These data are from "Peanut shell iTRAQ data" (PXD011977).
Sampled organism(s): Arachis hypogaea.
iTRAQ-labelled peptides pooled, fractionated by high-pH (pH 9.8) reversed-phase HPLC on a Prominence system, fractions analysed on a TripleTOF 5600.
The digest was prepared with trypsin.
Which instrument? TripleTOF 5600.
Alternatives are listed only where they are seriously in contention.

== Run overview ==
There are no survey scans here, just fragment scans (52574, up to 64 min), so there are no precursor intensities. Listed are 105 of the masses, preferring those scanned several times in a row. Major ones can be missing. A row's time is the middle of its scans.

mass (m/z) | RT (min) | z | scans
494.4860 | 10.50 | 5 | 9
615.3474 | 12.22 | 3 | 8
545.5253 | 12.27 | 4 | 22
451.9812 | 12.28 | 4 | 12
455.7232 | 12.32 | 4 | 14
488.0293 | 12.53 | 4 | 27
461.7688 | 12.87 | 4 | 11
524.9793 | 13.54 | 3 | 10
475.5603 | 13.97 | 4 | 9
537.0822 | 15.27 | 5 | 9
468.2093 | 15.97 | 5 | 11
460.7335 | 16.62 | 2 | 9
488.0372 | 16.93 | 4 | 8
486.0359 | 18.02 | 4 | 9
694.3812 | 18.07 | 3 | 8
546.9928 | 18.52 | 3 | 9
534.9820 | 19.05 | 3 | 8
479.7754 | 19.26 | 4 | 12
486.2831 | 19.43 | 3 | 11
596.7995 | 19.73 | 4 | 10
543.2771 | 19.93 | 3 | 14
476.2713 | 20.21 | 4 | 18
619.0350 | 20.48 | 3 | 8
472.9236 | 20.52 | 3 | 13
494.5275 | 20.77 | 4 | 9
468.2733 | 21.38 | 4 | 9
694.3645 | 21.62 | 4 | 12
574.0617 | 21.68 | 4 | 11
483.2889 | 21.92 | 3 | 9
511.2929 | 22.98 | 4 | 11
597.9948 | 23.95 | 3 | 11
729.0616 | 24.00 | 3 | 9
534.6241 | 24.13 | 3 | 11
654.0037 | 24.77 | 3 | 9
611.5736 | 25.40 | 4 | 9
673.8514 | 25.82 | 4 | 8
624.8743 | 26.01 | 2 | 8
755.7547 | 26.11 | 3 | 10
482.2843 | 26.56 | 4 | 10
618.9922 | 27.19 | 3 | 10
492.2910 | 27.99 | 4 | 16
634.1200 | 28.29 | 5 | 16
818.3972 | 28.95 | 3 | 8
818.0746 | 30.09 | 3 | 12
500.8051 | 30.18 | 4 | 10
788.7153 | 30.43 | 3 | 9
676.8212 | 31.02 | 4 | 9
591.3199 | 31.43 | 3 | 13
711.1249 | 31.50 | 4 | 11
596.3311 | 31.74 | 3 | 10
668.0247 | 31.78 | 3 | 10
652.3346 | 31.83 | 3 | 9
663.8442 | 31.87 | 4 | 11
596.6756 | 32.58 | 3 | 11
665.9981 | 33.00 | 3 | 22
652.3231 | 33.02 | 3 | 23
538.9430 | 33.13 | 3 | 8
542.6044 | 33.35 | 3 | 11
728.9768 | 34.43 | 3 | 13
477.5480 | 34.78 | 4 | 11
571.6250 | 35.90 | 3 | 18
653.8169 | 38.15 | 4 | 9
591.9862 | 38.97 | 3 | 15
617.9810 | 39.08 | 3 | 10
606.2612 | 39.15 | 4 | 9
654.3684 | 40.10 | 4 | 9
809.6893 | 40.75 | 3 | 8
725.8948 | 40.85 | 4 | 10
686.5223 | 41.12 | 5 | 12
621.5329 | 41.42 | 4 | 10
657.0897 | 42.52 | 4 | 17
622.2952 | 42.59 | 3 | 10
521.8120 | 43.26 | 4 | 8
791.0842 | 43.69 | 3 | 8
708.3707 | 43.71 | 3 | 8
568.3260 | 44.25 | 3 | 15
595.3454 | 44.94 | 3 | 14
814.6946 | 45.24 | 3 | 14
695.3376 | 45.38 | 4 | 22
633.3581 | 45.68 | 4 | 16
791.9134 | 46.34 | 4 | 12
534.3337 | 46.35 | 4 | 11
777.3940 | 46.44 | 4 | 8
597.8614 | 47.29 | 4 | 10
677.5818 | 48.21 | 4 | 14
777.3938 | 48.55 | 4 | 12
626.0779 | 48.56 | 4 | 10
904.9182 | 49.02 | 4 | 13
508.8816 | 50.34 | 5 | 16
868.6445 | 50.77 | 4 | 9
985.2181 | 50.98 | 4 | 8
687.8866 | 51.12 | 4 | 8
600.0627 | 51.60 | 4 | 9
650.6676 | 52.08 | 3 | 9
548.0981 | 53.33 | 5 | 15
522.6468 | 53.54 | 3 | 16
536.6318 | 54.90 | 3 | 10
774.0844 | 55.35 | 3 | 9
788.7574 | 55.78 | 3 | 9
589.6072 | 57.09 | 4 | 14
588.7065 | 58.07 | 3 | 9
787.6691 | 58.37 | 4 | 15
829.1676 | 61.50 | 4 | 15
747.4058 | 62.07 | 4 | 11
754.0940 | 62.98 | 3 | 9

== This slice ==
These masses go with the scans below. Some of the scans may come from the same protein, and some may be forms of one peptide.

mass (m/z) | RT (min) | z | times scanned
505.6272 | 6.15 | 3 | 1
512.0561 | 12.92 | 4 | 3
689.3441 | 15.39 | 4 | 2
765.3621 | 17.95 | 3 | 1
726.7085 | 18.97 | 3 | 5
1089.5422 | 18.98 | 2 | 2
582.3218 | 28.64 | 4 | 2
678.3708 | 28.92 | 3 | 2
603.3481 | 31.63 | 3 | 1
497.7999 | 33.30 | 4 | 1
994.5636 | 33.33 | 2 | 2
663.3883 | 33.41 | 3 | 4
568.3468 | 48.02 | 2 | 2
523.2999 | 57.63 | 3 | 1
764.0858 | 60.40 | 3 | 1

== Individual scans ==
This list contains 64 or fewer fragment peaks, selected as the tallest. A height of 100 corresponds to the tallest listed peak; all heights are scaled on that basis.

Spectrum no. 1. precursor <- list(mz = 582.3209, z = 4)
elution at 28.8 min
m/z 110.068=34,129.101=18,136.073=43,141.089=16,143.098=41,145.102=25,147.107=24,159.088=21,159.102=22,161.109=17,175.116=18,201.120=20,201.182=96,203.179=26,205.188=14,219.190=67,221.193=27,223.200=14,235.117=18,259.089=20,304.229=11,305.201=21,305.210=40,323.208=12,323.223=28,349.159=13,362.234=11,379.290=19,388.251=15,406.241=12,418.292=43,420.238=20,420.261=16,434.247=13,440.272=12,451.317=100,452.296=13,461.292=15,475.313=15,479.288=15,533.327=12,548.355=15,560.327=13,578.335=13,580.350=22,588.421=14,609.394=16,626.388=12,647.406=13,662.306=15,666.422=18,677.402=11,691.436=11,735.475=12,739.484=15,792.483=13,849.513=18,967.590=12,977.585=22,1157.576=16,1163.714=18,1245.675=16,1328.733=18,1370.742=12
Peptide candidates:
* [iTRAQ8plex]-LHALVEYDTIESAEK[iTRAQ8plex] (0.99)
Source protein: La-related protein 6A (Ahy_A10g051338, A0A445BCG4)
Interpreted peaks: y1 at 451.32, y2 at 580.35, y5^2 at 434.25, b1 at 418.29, b3 at 626.39, b4 at 739.48, b6 at 967.59, b8 at 1245.68, b9-H2O at 1328.73, H immonium at 110.07, intact tag at 305.21

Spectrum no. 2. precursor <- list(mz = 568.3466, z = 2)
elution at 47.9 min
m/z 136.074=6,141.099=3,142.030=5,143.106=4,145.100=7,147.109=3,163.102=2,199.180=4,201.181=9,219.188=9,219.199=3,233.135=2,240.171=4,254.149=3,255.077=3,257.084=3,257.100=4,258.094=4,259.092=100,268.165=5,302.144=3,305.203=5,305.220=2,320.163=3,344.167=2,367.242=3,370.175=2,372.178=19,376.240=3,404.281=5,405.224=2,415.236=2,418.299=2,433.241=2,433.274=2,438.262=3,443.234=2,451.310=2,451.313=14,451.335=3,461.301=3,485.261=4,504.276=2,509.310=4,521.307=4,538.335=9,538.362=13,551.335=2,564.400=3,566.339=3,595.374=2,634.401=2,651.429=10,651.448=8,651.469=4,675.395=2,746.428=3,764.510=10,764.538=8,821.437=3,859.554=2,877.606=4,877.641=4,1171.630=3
Peptide candidates:
* EELLSLK[iTRAQ8plex] (0.90)
Source protein: Nuclear matrix constituent protein 1-like protein (Ahy_A04g017346, A0A445DAS1)
Interpreted peaks: y1 at 451.31, y2 at 564.40, y3 at 651.43, y4 at 764.51, y5 at 877.61, b2 at 259.09, b3 at 372.18, b4 at 485.26, y3-NH3 at 634.40

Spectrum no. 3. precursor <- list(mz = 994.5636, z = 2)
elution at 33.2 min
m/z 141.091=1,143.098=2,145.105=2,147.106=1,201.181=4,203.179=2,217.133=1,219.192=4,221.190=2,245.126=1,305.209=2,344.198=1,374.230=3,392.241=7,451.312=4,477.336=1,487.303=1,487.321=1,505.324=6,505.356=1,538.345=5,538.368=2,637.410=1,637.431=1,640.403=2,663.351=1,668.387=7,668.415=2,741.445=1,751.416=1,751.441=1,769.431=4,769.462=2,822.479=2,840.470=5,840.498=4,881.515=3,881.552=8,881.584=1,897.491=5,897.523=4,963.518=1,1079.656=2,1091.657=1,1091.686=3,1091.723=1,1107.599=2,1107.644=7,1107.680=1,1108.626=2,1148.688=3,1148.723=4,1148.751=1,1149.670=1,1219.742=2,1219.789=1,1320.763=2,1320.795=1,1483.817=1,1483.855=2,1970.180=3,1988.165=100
Peptide candidates:
* [iTRAQ8plex]-SLYTAGPLPFVSK[iTRAQ8plex] (0.99)
Source protein: Protein argonaute (Ahy_A05g022602, A0A445D151)
Interpreted peaks: y1 at 451.31, y2 at 538.35, y3 at 637.41, y5 at 881.55, y7 at 1091.69, y8 at 1148.69, y9 at 1219.74, y10 at 1320.80, y11 at 1483.86, b1 at 392.24, b2 at 505.32, b3 at 668.39, b4 at 769.43, b5 at 840.47, b6 at 897.49, b8 at 1107.64, b2-H2O at 487.32, b4-H2O at 751.44, b5-H2O at 822.48, a2 at 477.34, a3 at 640.40, precursor at 1988.17, intact tag at 305.21

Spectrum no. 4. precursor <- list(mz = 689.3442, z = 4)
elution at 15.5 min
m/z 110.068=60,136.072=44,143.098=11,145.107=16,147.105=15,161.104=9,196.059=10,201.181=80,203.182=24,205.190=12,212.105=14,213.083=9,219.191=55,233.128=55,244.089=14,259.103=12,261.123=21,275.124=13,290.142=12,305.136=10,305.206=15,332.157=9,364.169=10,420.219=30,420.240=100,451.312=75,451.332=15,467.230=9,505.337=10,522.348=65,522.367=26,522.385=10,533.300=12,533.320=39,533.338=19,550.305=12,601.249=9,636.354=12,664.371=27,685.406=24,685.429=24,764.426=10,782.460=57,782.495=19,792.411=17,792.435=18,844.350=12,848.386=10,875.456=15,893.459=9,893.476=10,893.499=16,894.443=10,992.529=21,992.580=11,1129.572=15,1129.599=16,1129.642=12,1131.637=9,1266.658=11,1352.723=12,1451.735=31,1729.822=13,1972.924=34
Peptide candidates:
* [iTRAQ8plex]-DIMQTVHHNAYDQDPYAK[iTRAQ8plex] (0.99)
Source protein: Protein argonaute (Ahy_A05g022602, A0A445D151)
Interpreted peaks: y1 at 451.31, y2 at 522.35, y3 at 685.43, y4 at 782.46, b1 at 420.24, b2 at 533.32, b3 at 664.37, b4 at 792.41, b5 at 893.48, b6 at 992.53, b7 at 1129.60, b8 at 1266.66, b10 at 1451.74, b12 at 1729.82, b14 at 1972.92, b5-H2O at 875.46, a2 at 505.34, a4 at 764.43

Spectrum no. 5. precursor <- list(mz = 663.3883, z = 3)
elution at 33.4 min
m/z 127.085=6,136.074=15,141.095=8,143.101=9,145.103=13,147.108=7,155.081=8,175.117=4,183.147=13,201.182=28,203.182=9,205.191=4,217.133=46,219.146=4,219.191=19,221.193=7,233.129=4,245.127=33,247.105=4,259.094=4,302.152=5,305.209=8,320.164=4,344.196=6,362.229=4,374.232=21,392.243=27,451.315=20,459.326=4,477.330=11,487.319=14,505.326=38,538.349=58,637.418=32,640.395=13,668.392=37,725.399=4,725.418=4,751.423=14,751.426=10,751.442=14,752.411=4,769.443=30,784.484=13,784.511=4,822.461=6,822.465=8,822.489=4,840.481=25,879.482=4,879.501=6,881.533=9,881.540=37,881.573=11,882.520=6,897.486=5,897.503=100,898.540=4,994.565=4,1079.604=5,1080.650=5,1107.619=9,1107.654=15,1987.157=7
The same neutral mass as scan 3, at another charge and at about the same time. The peaks in common include that scan's b4, b5, b6, b8, y1, y2, y3 and y5.
Peptide candidates:
* [iTRAQ8plex]-SLYTAGPLPFVSK[iTRAQ8plex] (0.99)
Source protein: Protein argonaute (Ahy_A05g022602, A0A445D151)
Interpreted peaks: y1 at 451.32, y2 at 538.35, y3 at 637.42, y4 at 784.48, y5 at 881.54, b1 at 392.24, b2 at 505.33, b3 at 668.39, b4 at 769.44, b5 at 840.48, b6 at 897.50, b7 at 994.57, b8 at 1107.62, b2-H2O at 487.32, b4-H2O at 751.43, b5-H2O at 822.47, b6-H2O at 879.48, a2 at 477.33, a3 at 640.40, int GP-CO at 127.09, int GP at 155.08, int PF-CO at 217.13, int PF at 245.13, int PFV at 344.20, Y immonium at 136.07

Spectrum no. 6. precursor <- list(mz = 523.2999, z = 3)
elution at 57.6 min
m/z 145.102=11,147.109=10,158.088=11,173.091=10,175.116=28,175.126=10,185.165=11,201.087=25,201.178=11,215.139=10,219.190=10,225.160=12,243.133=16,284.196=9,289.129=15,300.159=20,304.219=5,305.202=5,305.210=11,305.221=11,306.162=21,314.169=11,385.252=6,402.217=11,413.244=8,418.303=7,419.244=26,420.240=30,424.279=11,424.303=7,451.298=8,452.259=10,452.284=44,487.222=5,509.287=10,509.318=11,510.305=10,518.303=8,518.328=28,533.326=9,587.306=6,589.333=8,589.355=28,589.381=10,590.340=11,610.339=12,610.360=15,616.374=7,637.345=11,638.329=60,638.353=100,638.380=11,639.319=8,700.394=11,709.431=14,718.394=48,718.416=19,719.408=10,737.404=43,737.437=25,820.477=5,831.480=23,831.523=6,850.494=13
Peptide candidates:
* [iTRAQ8plex]-FGEVIEAVIMR (0.99)
Source protein: RRM domain-containing protein (Ahy_A07g031225, A0A445C389)
Interpreted peaks: y1 at 175.12, y2 at 306.16, y3 at 419.24, y4 at 518.30, y5 at 589.36, y6 at 718.39, y7 at 831.48, b1 at 452.28, b3 at 638.35, b4 at 737.40, b5 at 850.49, y2-NH3 at 289.13, y3-NH3 at 402.22, y6-H2O at 700.39, b4-H2O at 719.41, a1 at 424.28, a3 at 610.36, int EA-CO at 173.09, int EA at 201.09, int IE-CO at 215.14, int IE at 243.13, int AVI at 284.20, int EAV at 300.16, int IEA at 314.17, int VIEA at 413.24

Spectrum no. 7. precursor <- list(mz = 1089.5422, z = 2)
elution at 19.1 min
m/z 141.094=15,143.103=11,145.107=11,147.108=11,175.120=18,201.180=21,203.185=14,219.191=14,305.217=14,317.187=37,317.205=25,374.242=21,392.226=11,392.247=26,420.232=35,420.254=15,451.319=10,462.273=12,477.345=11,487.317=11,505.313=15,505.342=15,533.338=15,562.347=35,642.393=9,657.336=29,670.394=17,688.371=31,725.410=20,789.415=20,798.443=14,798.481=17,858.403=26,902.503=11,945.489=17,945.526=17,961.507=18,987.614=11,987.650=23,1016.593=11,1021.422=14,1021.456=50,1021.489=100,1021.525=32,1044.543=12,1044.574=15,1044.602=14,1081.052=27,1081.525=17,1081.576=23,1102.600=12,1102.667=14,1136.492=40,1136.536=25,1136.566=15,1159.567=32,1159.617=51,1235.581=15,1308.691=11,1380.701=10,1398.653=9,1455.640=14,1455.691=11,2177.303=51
Peptide candidates:
* [iTRAQ8plex]-DLHQYDVTITPEVTSR (0.99)
Source protein: Protein argonaute (Ahy_A05g022602, A0A445D151)
Interpreted peaks: y1 at 175.12, y4 at 462.27, y6 at 688.37, y7 at 789.42, y8 at 902.50, y10 at 1102.60, y12 at 1380.70, b1 at 420.23, b3 at 670.39, b4 at 798.44, b5 at 961.51, a1 at 392.25, a3 at 642.39, precursor-NH3^2 at 1081.05

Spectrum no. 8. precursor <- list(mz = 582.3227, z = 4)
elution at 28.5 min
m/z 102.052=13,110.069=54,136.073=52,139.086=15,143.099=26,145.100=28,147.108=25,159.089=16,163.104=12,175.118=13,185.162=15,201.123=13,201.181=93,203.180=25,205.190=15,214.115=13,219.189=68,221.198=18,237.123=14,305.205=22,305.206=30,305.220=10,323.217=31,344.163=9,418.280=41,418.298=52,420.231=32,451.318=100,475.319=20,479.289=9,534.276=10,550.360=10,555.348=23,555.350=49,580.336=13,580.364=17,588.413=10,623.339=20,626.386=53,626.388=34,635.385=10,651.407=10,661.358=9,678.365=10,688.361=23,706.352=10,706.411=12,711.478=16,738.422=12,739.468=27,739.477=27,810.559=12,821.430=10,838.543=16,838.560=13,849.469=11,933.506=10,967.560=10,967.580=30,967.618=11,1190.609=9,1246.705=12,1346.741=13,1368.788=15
The same precursor as scan 1 and at about the same time. Recurring here: scan 1's b1, b3, b4, b6 and y1.
Peptide candidates:
* [iTRAQ8plex]-LHALVEYDTIESAEK[iTRAQ8plex] (0.99)
Source protein: La-related protein 6A (Ahy_A10g051338, A0A445BCG4)
Interpreted peaks: y1 at 451.32, y2 at 580.36, y3 at 651.41, y4 at 738.42, b1 at 418.30, b2 at 555.35, b3 at 626.39, b4 at 739.48, b5 at 838.54, b6 at 967.58, b8^2 at 623.34, b9 at 1346.74, y5-H2O at 849.47, a4 at 711.48, H immonium at 110.07

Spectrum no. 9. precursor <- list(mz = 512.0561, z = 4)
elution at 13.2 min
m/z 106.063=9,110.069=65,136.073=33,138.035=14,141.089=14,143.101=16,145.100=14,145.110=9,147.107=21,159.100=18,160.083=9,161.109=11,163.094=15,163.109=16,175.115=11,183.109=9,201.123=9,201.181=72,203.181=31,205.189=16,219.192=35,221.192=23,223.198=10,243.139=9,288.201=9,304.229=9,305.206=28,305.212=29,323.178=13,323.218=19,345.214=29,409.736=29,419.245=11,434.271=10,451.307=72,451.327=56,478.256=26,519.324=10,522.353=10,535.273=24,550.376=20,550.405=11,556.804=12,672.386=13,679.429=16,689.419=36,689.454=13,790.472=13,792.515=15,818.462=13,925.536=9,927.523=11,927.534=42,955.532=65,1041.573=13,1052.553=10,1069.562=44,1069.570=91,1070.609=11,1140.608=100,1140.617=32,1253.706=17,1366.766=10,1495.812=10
Peptide candidates:
* [iTRAQ8plex]-RLDEHNAILEVK[iTRAQ8plex] (0.99)
Source protein: Nuclear matrix constituent protein 1-like protein (Ahy_A04g017346, A0A445DAS1)
Interpreted peaks: y1 at 451.33, y2 at 550.38, y3 at 679.43, y4 at 792.52, b3 at 689.42, b3^2 at 345.21, b4 at 818.46, b4^2 at 409.74, b5 at 955.53, b6 at 1069.57, b7 at 1140.61, b8 at 1253.71, b9 at 1366.77, b10 at 1495.81, b3-NH3 at 672.39, b6-NH3 at 1052.55, a4 at 790.47, a5 at 927.53, a6 at 1041.57, H immonium at 110.07, intact tag at 305.21

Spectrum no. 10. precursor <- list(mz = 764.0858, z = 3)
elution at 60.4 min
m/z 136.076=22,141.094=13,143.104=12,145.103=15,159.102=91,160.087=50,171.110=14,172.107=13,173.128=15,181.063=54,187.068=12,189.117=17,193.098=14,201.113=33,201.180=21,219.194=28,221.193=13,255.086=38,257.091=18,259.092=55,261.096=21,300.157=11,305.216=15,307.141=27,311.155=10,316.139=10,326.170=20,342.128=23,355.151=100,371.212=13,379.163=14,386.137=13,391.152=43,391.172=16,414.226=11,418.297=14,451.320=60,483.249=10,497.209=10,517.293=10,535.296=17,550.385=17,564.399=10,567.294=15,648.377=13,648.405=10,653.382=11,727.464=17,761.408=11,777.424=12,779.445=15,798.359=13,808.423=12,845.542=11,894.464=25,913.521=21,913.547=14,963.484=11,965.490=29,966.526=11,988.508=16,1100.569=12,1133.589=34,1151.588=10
Peptide candidates:
* [iTRAQ8plex]-ETLMDAVSILGEYLK[iTRAQ8plex] (0.99)
Source protein: Ribonuclease H2 subunit B (Ahy_B10g105092, A0A444X7K3)
Interpreted peaks: y1 at 451.32, y2 at 564.40, y3 at 727.46, y5 at 913.52, b2 at 535.30, b3 at 648.38, b5 at 894.46, b6 at 965.49, b8 at 1151.59, b2-H2O at 517.29, b4-H2O at 761.41, b8-H2O at 1133.59, int LGE at 300.16, Y immonium at 136.08

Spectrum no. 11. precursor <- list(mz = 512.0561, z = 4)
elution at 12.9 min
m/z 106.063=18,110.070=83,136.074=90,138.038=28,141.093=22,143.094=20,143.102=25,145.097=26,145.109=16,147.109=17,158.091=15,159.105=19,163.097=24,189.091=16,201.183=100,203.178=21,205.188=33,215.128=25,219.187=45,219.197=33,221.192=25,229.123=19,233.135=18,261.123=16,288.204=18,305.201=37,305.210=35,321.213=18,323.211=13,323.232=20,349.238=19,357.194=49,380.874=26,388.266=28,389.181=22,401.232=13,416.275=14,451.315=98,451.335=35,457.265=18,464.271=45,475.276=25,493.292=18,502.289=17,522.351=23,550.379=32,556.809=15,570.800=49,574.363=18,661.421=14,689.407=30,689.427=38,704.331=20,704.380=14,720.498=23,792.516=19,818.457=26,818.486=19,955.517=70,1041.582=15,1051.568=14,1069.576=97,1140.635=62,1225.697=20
Same precursor as scan 9 and at about the same time. Recurring here: scan 9's b3, b4, b5, b6, y2 and y4.
Peptide candidates:
* [iTRAQ8plex]-RLDEHNAILEVK[iTRAQ8plex] (0.99)
Source protein: Nuclear matrix constituent protein 1-like protein (Ahy_A04g017346, A0A445DAS1)
Interpreted peaks: y1 at 451.32, y2 at 550.38, y4 at 792.52, b3 at 689.43, b4 at 818.46, b5 at 955.52, b6 at 1069.58, b6^3 at 357.19, b7^2 at 570.80, b7^3 at 380.87, b4-NH3^2 at 401.23, b6-H2O at 1051.57, a3 at 661.42, H immonium at 110.07, intact tag at 305.21

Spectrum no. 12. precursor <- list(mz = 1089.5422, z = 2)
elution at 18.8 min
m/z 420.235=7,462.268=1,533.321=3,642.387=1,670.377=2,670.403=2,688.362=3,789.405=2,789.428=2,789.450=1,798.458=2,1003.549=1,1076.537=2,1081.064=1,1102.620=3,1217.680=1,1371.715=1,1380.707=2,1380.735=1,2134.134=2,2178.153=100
The same precursor as scan 7 and at about the same time. The peaks in common include scan 7's b1, b3, y4, y6, y7, y10 and y12.
Peptide candidates:
* [iTRAQ8plex]-DLHQYDVTITPEVTSR (0.99)
Source protein: Protein argonaute (Ahy_A05g022602, A0A445D151)
Interpreted peaks: y4 at 462.27, y6 at 688.36, y7 at 789.41, y9 at 1003.55, y10 at 1102.62, y12 at 1380.71, b1 at 420.24, b2 at 533.32, b3 at 670.38, b6 at 1076.54, b9-H2O at 1371.72, a3 at 642.39, precursor-NH3^2 at 1081.06

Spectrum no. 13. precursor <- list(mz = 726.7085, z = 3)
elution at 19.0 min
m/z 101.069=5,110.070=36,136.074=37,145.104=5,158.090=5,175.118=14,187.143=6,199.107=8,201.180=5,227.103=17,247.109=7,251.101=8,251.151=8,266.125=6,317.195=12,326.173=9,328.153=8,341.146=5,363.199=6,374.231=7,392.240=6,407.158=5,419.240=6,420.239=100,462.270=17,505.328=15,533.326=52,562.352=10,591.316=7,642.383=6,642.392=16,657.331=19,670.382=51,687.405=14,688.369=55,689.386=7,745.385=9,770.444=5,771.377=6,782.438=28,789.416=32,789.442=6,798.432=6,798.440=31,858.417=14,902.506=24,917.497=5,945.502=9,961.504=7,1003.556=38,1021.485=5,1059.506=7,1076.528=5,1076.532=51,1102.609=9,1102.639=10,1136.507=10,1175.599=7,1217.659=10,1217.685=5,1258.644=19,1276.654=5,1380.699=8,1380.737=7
Same neutral mass as scan 7, in a different charge state and at about the same time. Shared peaks include scan 7's b5, y1, y4, y6, y7, y8, y10 and y12.
Peptide candidates:
* [iTRAQ8plex]-DLHQYDVTITPEVTSR (0.99)
Source protein: Protein argonaute (Ahy_A05g022602, A0A445D151)
Interpreted peaks: y1 at 175.12, y3 at 363.20, y4 at 462.27, y5 at 591.32, y6 at 688.37, y7 at 789.42, y8 at 902.51, y9 at 1003.56, y10 at 1102.61, y11 at 1217.66, y12 at 1380.70, b1 at 420.24, b2 at 533.33, b3 at 670.38, b4 at 798.44, b5 at 961.50, b6 at 1076.53, b7 at 1175.60, b8 at 1276.65, y1-NH3 at 158.09, b6-NH3 at 1059.51, b8-H2O at 1258.64, a1 at 392.24, a2 at 505.33, a3 at 642.38, a4 at 770.44, int TP at 199.11, int PE at 227.10, int LH at 251.15, int HQ at 266.13, int PEV at 326.17, int TPE at 328.15, int QYD at 407.16, H immonium at 110.07, Y immonium at 136.07

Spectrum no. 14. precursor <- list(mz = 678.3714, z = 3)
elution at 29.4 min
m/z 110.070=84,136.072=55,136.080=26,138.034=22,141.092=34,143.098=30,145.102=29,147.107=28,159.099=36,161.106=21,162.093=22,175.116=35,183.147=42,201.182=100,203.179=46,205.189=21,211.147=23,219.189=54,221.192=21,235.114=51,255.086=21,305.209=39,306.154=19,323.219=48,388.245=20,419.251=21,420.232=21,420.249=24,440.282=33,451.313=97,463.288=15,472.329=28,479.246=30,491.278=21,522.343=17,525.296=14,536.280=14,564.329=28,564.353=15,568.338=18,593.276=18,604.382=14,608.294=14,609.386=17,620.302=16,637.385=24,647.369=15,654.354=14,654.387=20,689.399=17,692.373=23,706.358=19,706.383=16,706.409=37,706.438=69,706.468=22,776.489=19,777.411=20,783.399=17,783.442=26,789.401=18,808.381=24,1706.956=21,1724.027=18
Peptide candidates: none found

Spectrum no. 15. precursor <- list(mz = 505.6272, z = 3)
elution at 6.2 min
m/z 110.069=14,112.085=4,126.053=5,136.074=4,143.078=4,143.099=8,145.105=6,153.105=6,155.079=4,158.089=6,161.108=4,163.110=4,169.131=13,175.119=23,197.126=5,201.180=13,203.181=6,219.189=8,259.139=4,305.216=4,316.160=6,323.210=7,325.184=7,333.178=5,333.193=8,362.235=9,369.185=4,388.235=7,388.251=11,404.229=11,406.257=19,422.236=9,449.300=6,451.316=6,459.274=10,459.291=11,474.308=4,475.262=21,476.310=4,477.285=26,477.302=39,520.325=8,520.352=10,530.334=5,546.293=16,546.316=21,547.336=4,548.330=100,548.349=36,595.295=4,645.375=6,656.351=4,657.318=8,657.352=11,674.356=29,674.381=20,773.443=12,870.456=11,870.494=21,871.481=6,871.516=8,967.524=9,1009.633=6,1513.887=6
Peptide candidates:
* [iTRAQ8plex]-TAAPPVQAAAGTR (0.99)
Source protein: Nuclear matrix constituent protein 1-like protein (Ahy_A04g017346, A0A445DAS1)
Interpreted peaks: y1 at 175.12, y3 at 333.19, y4 at 404.23, y5 at 475.26, y6 at 546.29, y7 at 674.36, y9 at 870.49, y10 at 967.52, b1 at 406.26, b2 at 477.30, b3 at 548.33, b4 at 645.38, y2-NH3 at 259.14, y3-NH3 at 316.16, y7-H2O at 656.35, b2-H2O at 459.29, b3-H2O at 530.33, a2 at 449.30, int PV-CO at 169.13, int PV at 197.13, int PVQ at 325.18, int PPVQ at 422.24, R-NH3 immonium at 112.09

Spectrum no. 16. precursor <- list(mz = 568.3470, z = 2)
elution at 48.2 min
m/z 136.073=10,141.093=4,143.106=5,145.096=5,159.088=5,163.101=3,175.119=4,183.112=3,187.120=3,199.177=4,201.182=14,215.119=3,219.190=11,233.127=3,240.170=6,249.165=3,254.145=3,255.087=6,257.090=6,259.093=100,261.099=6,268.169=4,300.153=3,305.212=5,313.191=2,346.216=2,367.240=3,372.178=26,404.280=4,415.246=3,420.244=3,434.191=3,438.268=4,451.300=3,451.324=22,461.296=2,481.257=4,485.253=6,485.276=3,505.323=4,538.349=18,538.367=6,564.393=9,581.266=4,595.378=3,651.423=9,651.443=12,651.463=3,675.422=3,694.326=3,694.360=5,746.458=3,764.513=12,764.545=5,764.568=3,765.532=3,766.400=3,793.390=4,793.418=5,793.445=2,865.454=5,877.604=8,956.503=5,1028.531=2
The same precursor as scan 2 and at about the same time. Shared peaks include that scan's b2, b3, b4, y1, y2, y3, y4 and y5.
Peptide candidates:
* EELLSLK[iTRAQ8plex] (0.90)
Source protein: Nuclear matrix constituent protein 1-like protein (Ahy_A04g017346, A0A445DAS1)
Interpreted peaks: y1 at 451.32, y2 at 564.39, y3 at 651.44, y4 at 764.51, y5 at 877.60, b2 at 259.09, b3 at 372.18, b4 at 485.25, intact tag at 305.21

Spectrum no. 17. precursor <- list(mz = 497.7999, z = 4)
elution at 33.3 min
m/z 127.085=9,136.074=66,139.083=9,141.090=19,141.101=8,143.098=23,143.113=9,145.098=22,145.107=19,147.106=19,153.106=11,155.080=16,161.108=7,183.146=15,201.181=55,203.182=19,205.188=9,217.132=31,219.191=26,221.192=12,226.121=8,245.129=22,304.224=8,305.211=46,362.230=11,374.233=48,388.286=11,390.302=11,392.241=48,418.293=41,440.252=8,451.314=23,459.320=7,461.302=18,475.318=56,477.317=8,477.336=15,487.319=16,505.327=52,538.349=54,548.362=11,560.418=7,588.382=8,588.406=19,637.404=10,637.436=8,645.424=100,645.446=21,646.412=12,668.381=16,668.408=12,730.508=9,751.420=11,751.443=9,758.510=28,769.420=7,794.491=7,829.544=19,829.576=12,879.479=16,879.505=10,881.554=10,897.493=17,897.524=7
Same neutral mass as scan 5, at another charge and at about the same time. Shared peaks include scan 5's b1, b2, b3, b6, y1, y2 and y3.
Peptide candidates:
* [iTRAQ8plex]-SLYTAGPLPFVSK[iTRAQ8plex] (0.99)
Source protein: Protein argonaute (Ahy_A05g022602, A0A445D151)
Interpreted peaks: y1 at 451.31, y2 at 538.35, y3 at 637.40, b1 at 392.24, b2 at 505.33, b3 at 668.38, b4 at 769.42, b6 at 897.49, b2-H2O at 487.32, b4-H2O at 751.42, b6-H2O at 879.48, a2 at 477.34, Y immonium at 136.07, intact tag at 305.21

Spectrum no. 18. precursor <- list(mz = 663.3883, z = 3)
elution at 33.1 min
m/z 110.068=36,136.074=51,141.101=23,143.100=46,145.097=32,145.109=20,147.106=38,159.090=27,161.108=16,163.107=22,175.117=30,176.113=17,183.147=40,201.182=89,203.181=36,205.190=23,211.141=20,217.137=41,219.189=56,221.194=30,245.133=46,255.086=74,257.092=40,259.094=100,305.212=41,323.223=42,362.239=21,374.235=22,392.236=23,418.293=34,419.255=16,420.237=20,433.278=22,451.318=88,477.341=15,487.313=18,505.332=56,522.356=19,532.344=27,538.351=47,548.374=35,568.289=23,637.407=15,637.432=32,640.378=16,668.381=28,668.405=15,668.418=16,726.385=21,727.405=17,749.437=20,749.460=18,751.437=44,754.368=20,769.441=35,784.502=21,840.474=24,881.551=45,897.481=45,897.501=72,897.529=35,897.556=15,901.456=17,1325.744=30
Same precursor as scan 5 and at about the same time. Recurring here: scan 5's b4, b5, b6, y1, y2, y3, y4 and y5.
Peptide candidates:
* [iTRAQ8plex]-SLYTAGPLPFVSK[iTRAQ8plex] (0.99)
Source protein: Protein argonaute (Ahy_A05g022602, A0A445D151)
Interpreted peaks: y1 at 451.32, y2 at 538.35, y3 at 637.41, y4 at 784.50, y5 at 881.55, b2 at 505.33, b3 at 668.38, b4 at 769.44, b5 at 840.47, b6 at 897.50, b2-H2O at 487.31, b4-H2O at 751.44, a2 at 477.34, Y immonium at 136.07, intact tag at 305.21

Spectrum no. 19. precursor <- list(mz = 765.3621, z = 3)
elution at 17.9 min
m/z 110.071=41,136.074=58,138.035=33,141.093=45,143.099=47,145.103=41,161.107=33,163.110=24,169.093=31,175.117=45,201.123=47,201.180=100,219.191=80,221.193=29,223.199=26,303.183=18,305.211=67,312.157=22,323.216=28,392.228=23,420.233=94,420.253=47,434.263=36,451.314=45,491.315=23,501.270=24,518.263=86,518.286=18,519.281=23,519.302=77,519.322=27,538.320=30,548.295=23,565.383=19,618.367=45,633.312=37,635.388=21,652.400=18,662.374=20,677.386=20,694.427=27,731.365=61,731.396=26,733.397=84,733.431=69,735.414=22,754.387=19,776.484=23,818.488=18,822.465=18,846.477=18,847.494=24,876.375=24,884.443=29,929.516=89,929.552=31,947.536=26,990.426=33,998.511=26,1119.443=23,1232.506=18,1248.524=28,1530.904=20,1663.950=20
Peptide candidates:
* [iTRAQ8plex]-DVVDLTVEENNEDSQQR (0.99)
Source protein: Nuclear matrix constituent protein 1-like protein (Ahy_A04g017346, A0A445DAS1)
Interpreted peaks: y1 at 175.12, y2 at 303.18, y4 at 518.26, y7 at 876.38, y8 at 990.43, y9 at 1119.44, y10 at 1248.52, b1 at 420.23, b2 at 519.30, b3 at 618.37, b4 at 733.40, b5 at 846.48, b6 at 947.54, b6-H2O at 929.52, a2 at 491.32, a5 at 818.49, intact tag at 305.21

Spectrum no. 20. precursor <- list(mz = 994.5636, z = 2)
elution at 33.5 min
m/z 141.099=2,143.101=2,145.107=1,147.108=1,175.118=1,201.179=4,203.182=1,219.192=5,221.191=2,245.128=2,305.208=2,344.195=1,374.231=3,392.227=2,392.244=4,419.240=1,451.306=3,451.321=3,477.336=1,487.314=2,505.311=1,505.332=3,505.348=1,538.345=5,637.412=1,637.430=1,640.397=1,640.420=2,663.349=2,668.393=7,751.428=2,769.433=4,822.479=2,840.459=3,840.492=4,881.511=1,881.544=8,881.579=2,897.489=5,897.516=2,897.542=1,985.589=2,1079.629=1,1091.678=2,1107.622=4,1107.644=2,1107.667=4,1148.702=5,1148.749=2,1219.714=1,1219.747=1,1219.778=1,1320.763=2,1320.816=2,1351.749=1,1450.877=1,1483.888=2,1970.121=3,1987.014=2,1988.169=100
Same precursor as scan 3 and at about the same time. The peaks in common include that scan's b8, y1, y2, y3, y5, y7, y8 and y9.
Peptide candidates:
* [iTRAQ8plex]-SLYTAGPLPFVSK[iTRAQ8plex] (0.99)
Source protein: Protein argonaute (Ahy_A05g022602, A0A445D151)
Interpreted peaks: y1 at 451.32, y2 at 538.35, y3 at 637.41, y5 at 881.54, y7 at 1091.68, y8 at 1148.70, y9 at 1219.75, y10 at 1320.76, b1 at 392.24, b2 at 505.33, b3 at 668.39, b4 at 769.43, b5 at 840.49, b6 at 897.49, b8 at 1107.64, b10 at 1351.75, b2-H2O at 487.31, b4-H2O at 751.43, b5-H2O at 822.48, a2 at 477.34, a3 at 640.40, precursor-H2O^2 at 985.59, precursor at 1988.17, int PFV at 344.20

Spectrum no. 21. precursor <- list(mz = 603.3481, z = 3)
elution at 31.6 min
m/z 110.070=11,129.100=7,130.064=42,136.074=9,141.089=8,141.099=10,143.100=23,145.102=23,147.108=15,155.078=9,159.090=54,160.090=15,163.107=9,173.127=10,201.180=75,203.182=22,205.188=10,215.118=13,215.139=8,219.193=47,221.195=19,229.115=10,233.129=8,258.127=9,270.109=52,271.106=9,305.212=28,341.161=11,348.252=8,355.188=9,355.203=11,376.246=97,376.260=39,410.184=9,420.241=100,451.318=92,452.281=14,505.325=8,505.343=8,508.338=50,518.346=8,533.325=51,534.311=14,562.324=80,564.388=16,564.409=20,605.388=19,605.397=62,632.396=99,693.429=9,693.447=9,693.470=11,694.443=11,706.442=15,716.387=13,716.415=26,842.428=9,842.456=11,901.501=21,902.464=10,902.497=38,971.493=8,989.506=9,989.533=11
Peptide candidates:
* [iTRAQ8plex]-AWPGWSLTPGK[iTRAQ8plex] (0.98)
Source protein: Nuclear matrix constituent protein 1-like protein (Ahy_A04g017346, A0A445DAS1)
Interpreted peaks: y1 at 451.32, y2 at 508.34, y3 at 605.39, y4 at 706.44, b1 at 376.25, b2 at 562.32, b4 at 716.42, b5 at 902.50, b6 at 989.51, b6-H2O at 971.49, a1 at 348.25, int WPG at 341.16, W immonium at 159.09, intact tag at 305.21

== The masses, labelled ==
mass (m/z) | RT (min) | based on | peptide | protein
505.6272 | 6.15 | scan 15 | [iTRAQ8plex]-TAAPPVQAAAGTR | Nuclear matrix constituent protein 1-like protein (A0A445DAS1)
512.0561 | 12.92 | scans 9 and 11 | [iTRAQ8plex]-RLDEHNAILEVK[iTRAQ8plex] | Nuclear matrix constituent protein 1-like protein (A0A445DAS1)
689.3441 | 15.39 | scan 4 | [iTRAQ8plex]-DIMQTVHHNAYDQDPYAK[iTRAQ8plex] | Protein argonaute (A0A445D151)
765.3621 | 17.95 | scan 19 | [iTRAQ8plex]-DVVDLTVEENNEDSQQR | Nuclear matrix constituent protein 1-like protein (A0A445DAS1)
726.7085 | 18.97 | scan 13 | [iTRAQ8plex]-DLHQYDVTITPEVTSR | Protein argonaute (A0A445D151)
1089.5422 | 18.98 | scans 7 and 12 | [iTRAQ8plex]-DLHQYDVTITPEVTSR | Protein argonaute (A0A445D151)
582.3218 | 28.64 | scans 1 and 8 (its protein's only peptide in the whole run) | [iTRAQ8plex]-LHALVEYDTIESAEK[iTRAQ8plex] | La-related protein 6A (A0A445BCG4) (rests on one peptide)
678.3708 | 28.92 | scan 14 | unlabelled | -
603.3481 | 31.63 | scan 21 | [iTRAQ8plex]-AWPGWSLTPGK[iTRAQ8plex] | Nuclear matrix constituent protein 1-like protein (A0A445DAS1)
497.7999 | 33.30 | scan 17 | [iTRAQ8plex]-SLYTAGPLPFVSK[iTRAQ8plex] | Protein argonaute (A0A445D151)
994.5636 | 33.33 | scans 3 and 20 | [iTRAQ8plex]-SLYTAGPLPFVSK[iTRAQ8plex] | Protein argonaute (A0A445D151)
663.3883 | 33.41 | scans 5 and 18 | [iTRAQ8plex]-SLYTAGPLPFVSK[iTRAQ8plex] | Protein argonaute (A0A445D151)
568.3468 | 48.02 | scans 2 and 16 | EELLSLK[iTRAQ8plex] | Nuclear matrix constituent protein 1-like protein (A0A445DAS1)
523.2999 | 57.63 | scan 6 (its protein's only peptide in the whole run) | [iTRAQ8plex]-FGEVIEAVIMR | RRM domain-containing protein (A0A445C389) (rests on one peptide)
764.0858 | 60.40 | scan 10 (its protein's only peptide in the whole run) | [iTRAQ8plex]-ETLMDAVSILGEYLK[iTRAQ8plex] | Ribonuclease H2 subunit B (A0A444X7K3) (rests on one peptide)

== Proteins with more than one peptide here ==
- Scans 2, 9, 11, 15, 16, 19 and 21: 5 peptides of Nuclear matrix constituent protein 1-like protein (Ahy_A04g017346, A0A445DAS1). These scans cover residues 7-17, 345-356, 450-456, 832-848 and 1026-1038 of its 1190 residues.
- Scans 3, 4, 5, 7, 12, 13, 17, 18 and 20: 3 peptides of Protein argonaute (Ahy_A05g022602, A0A445D151). These scans cover residues 217-232, 263-275 and 541-558 of its 1057 residues.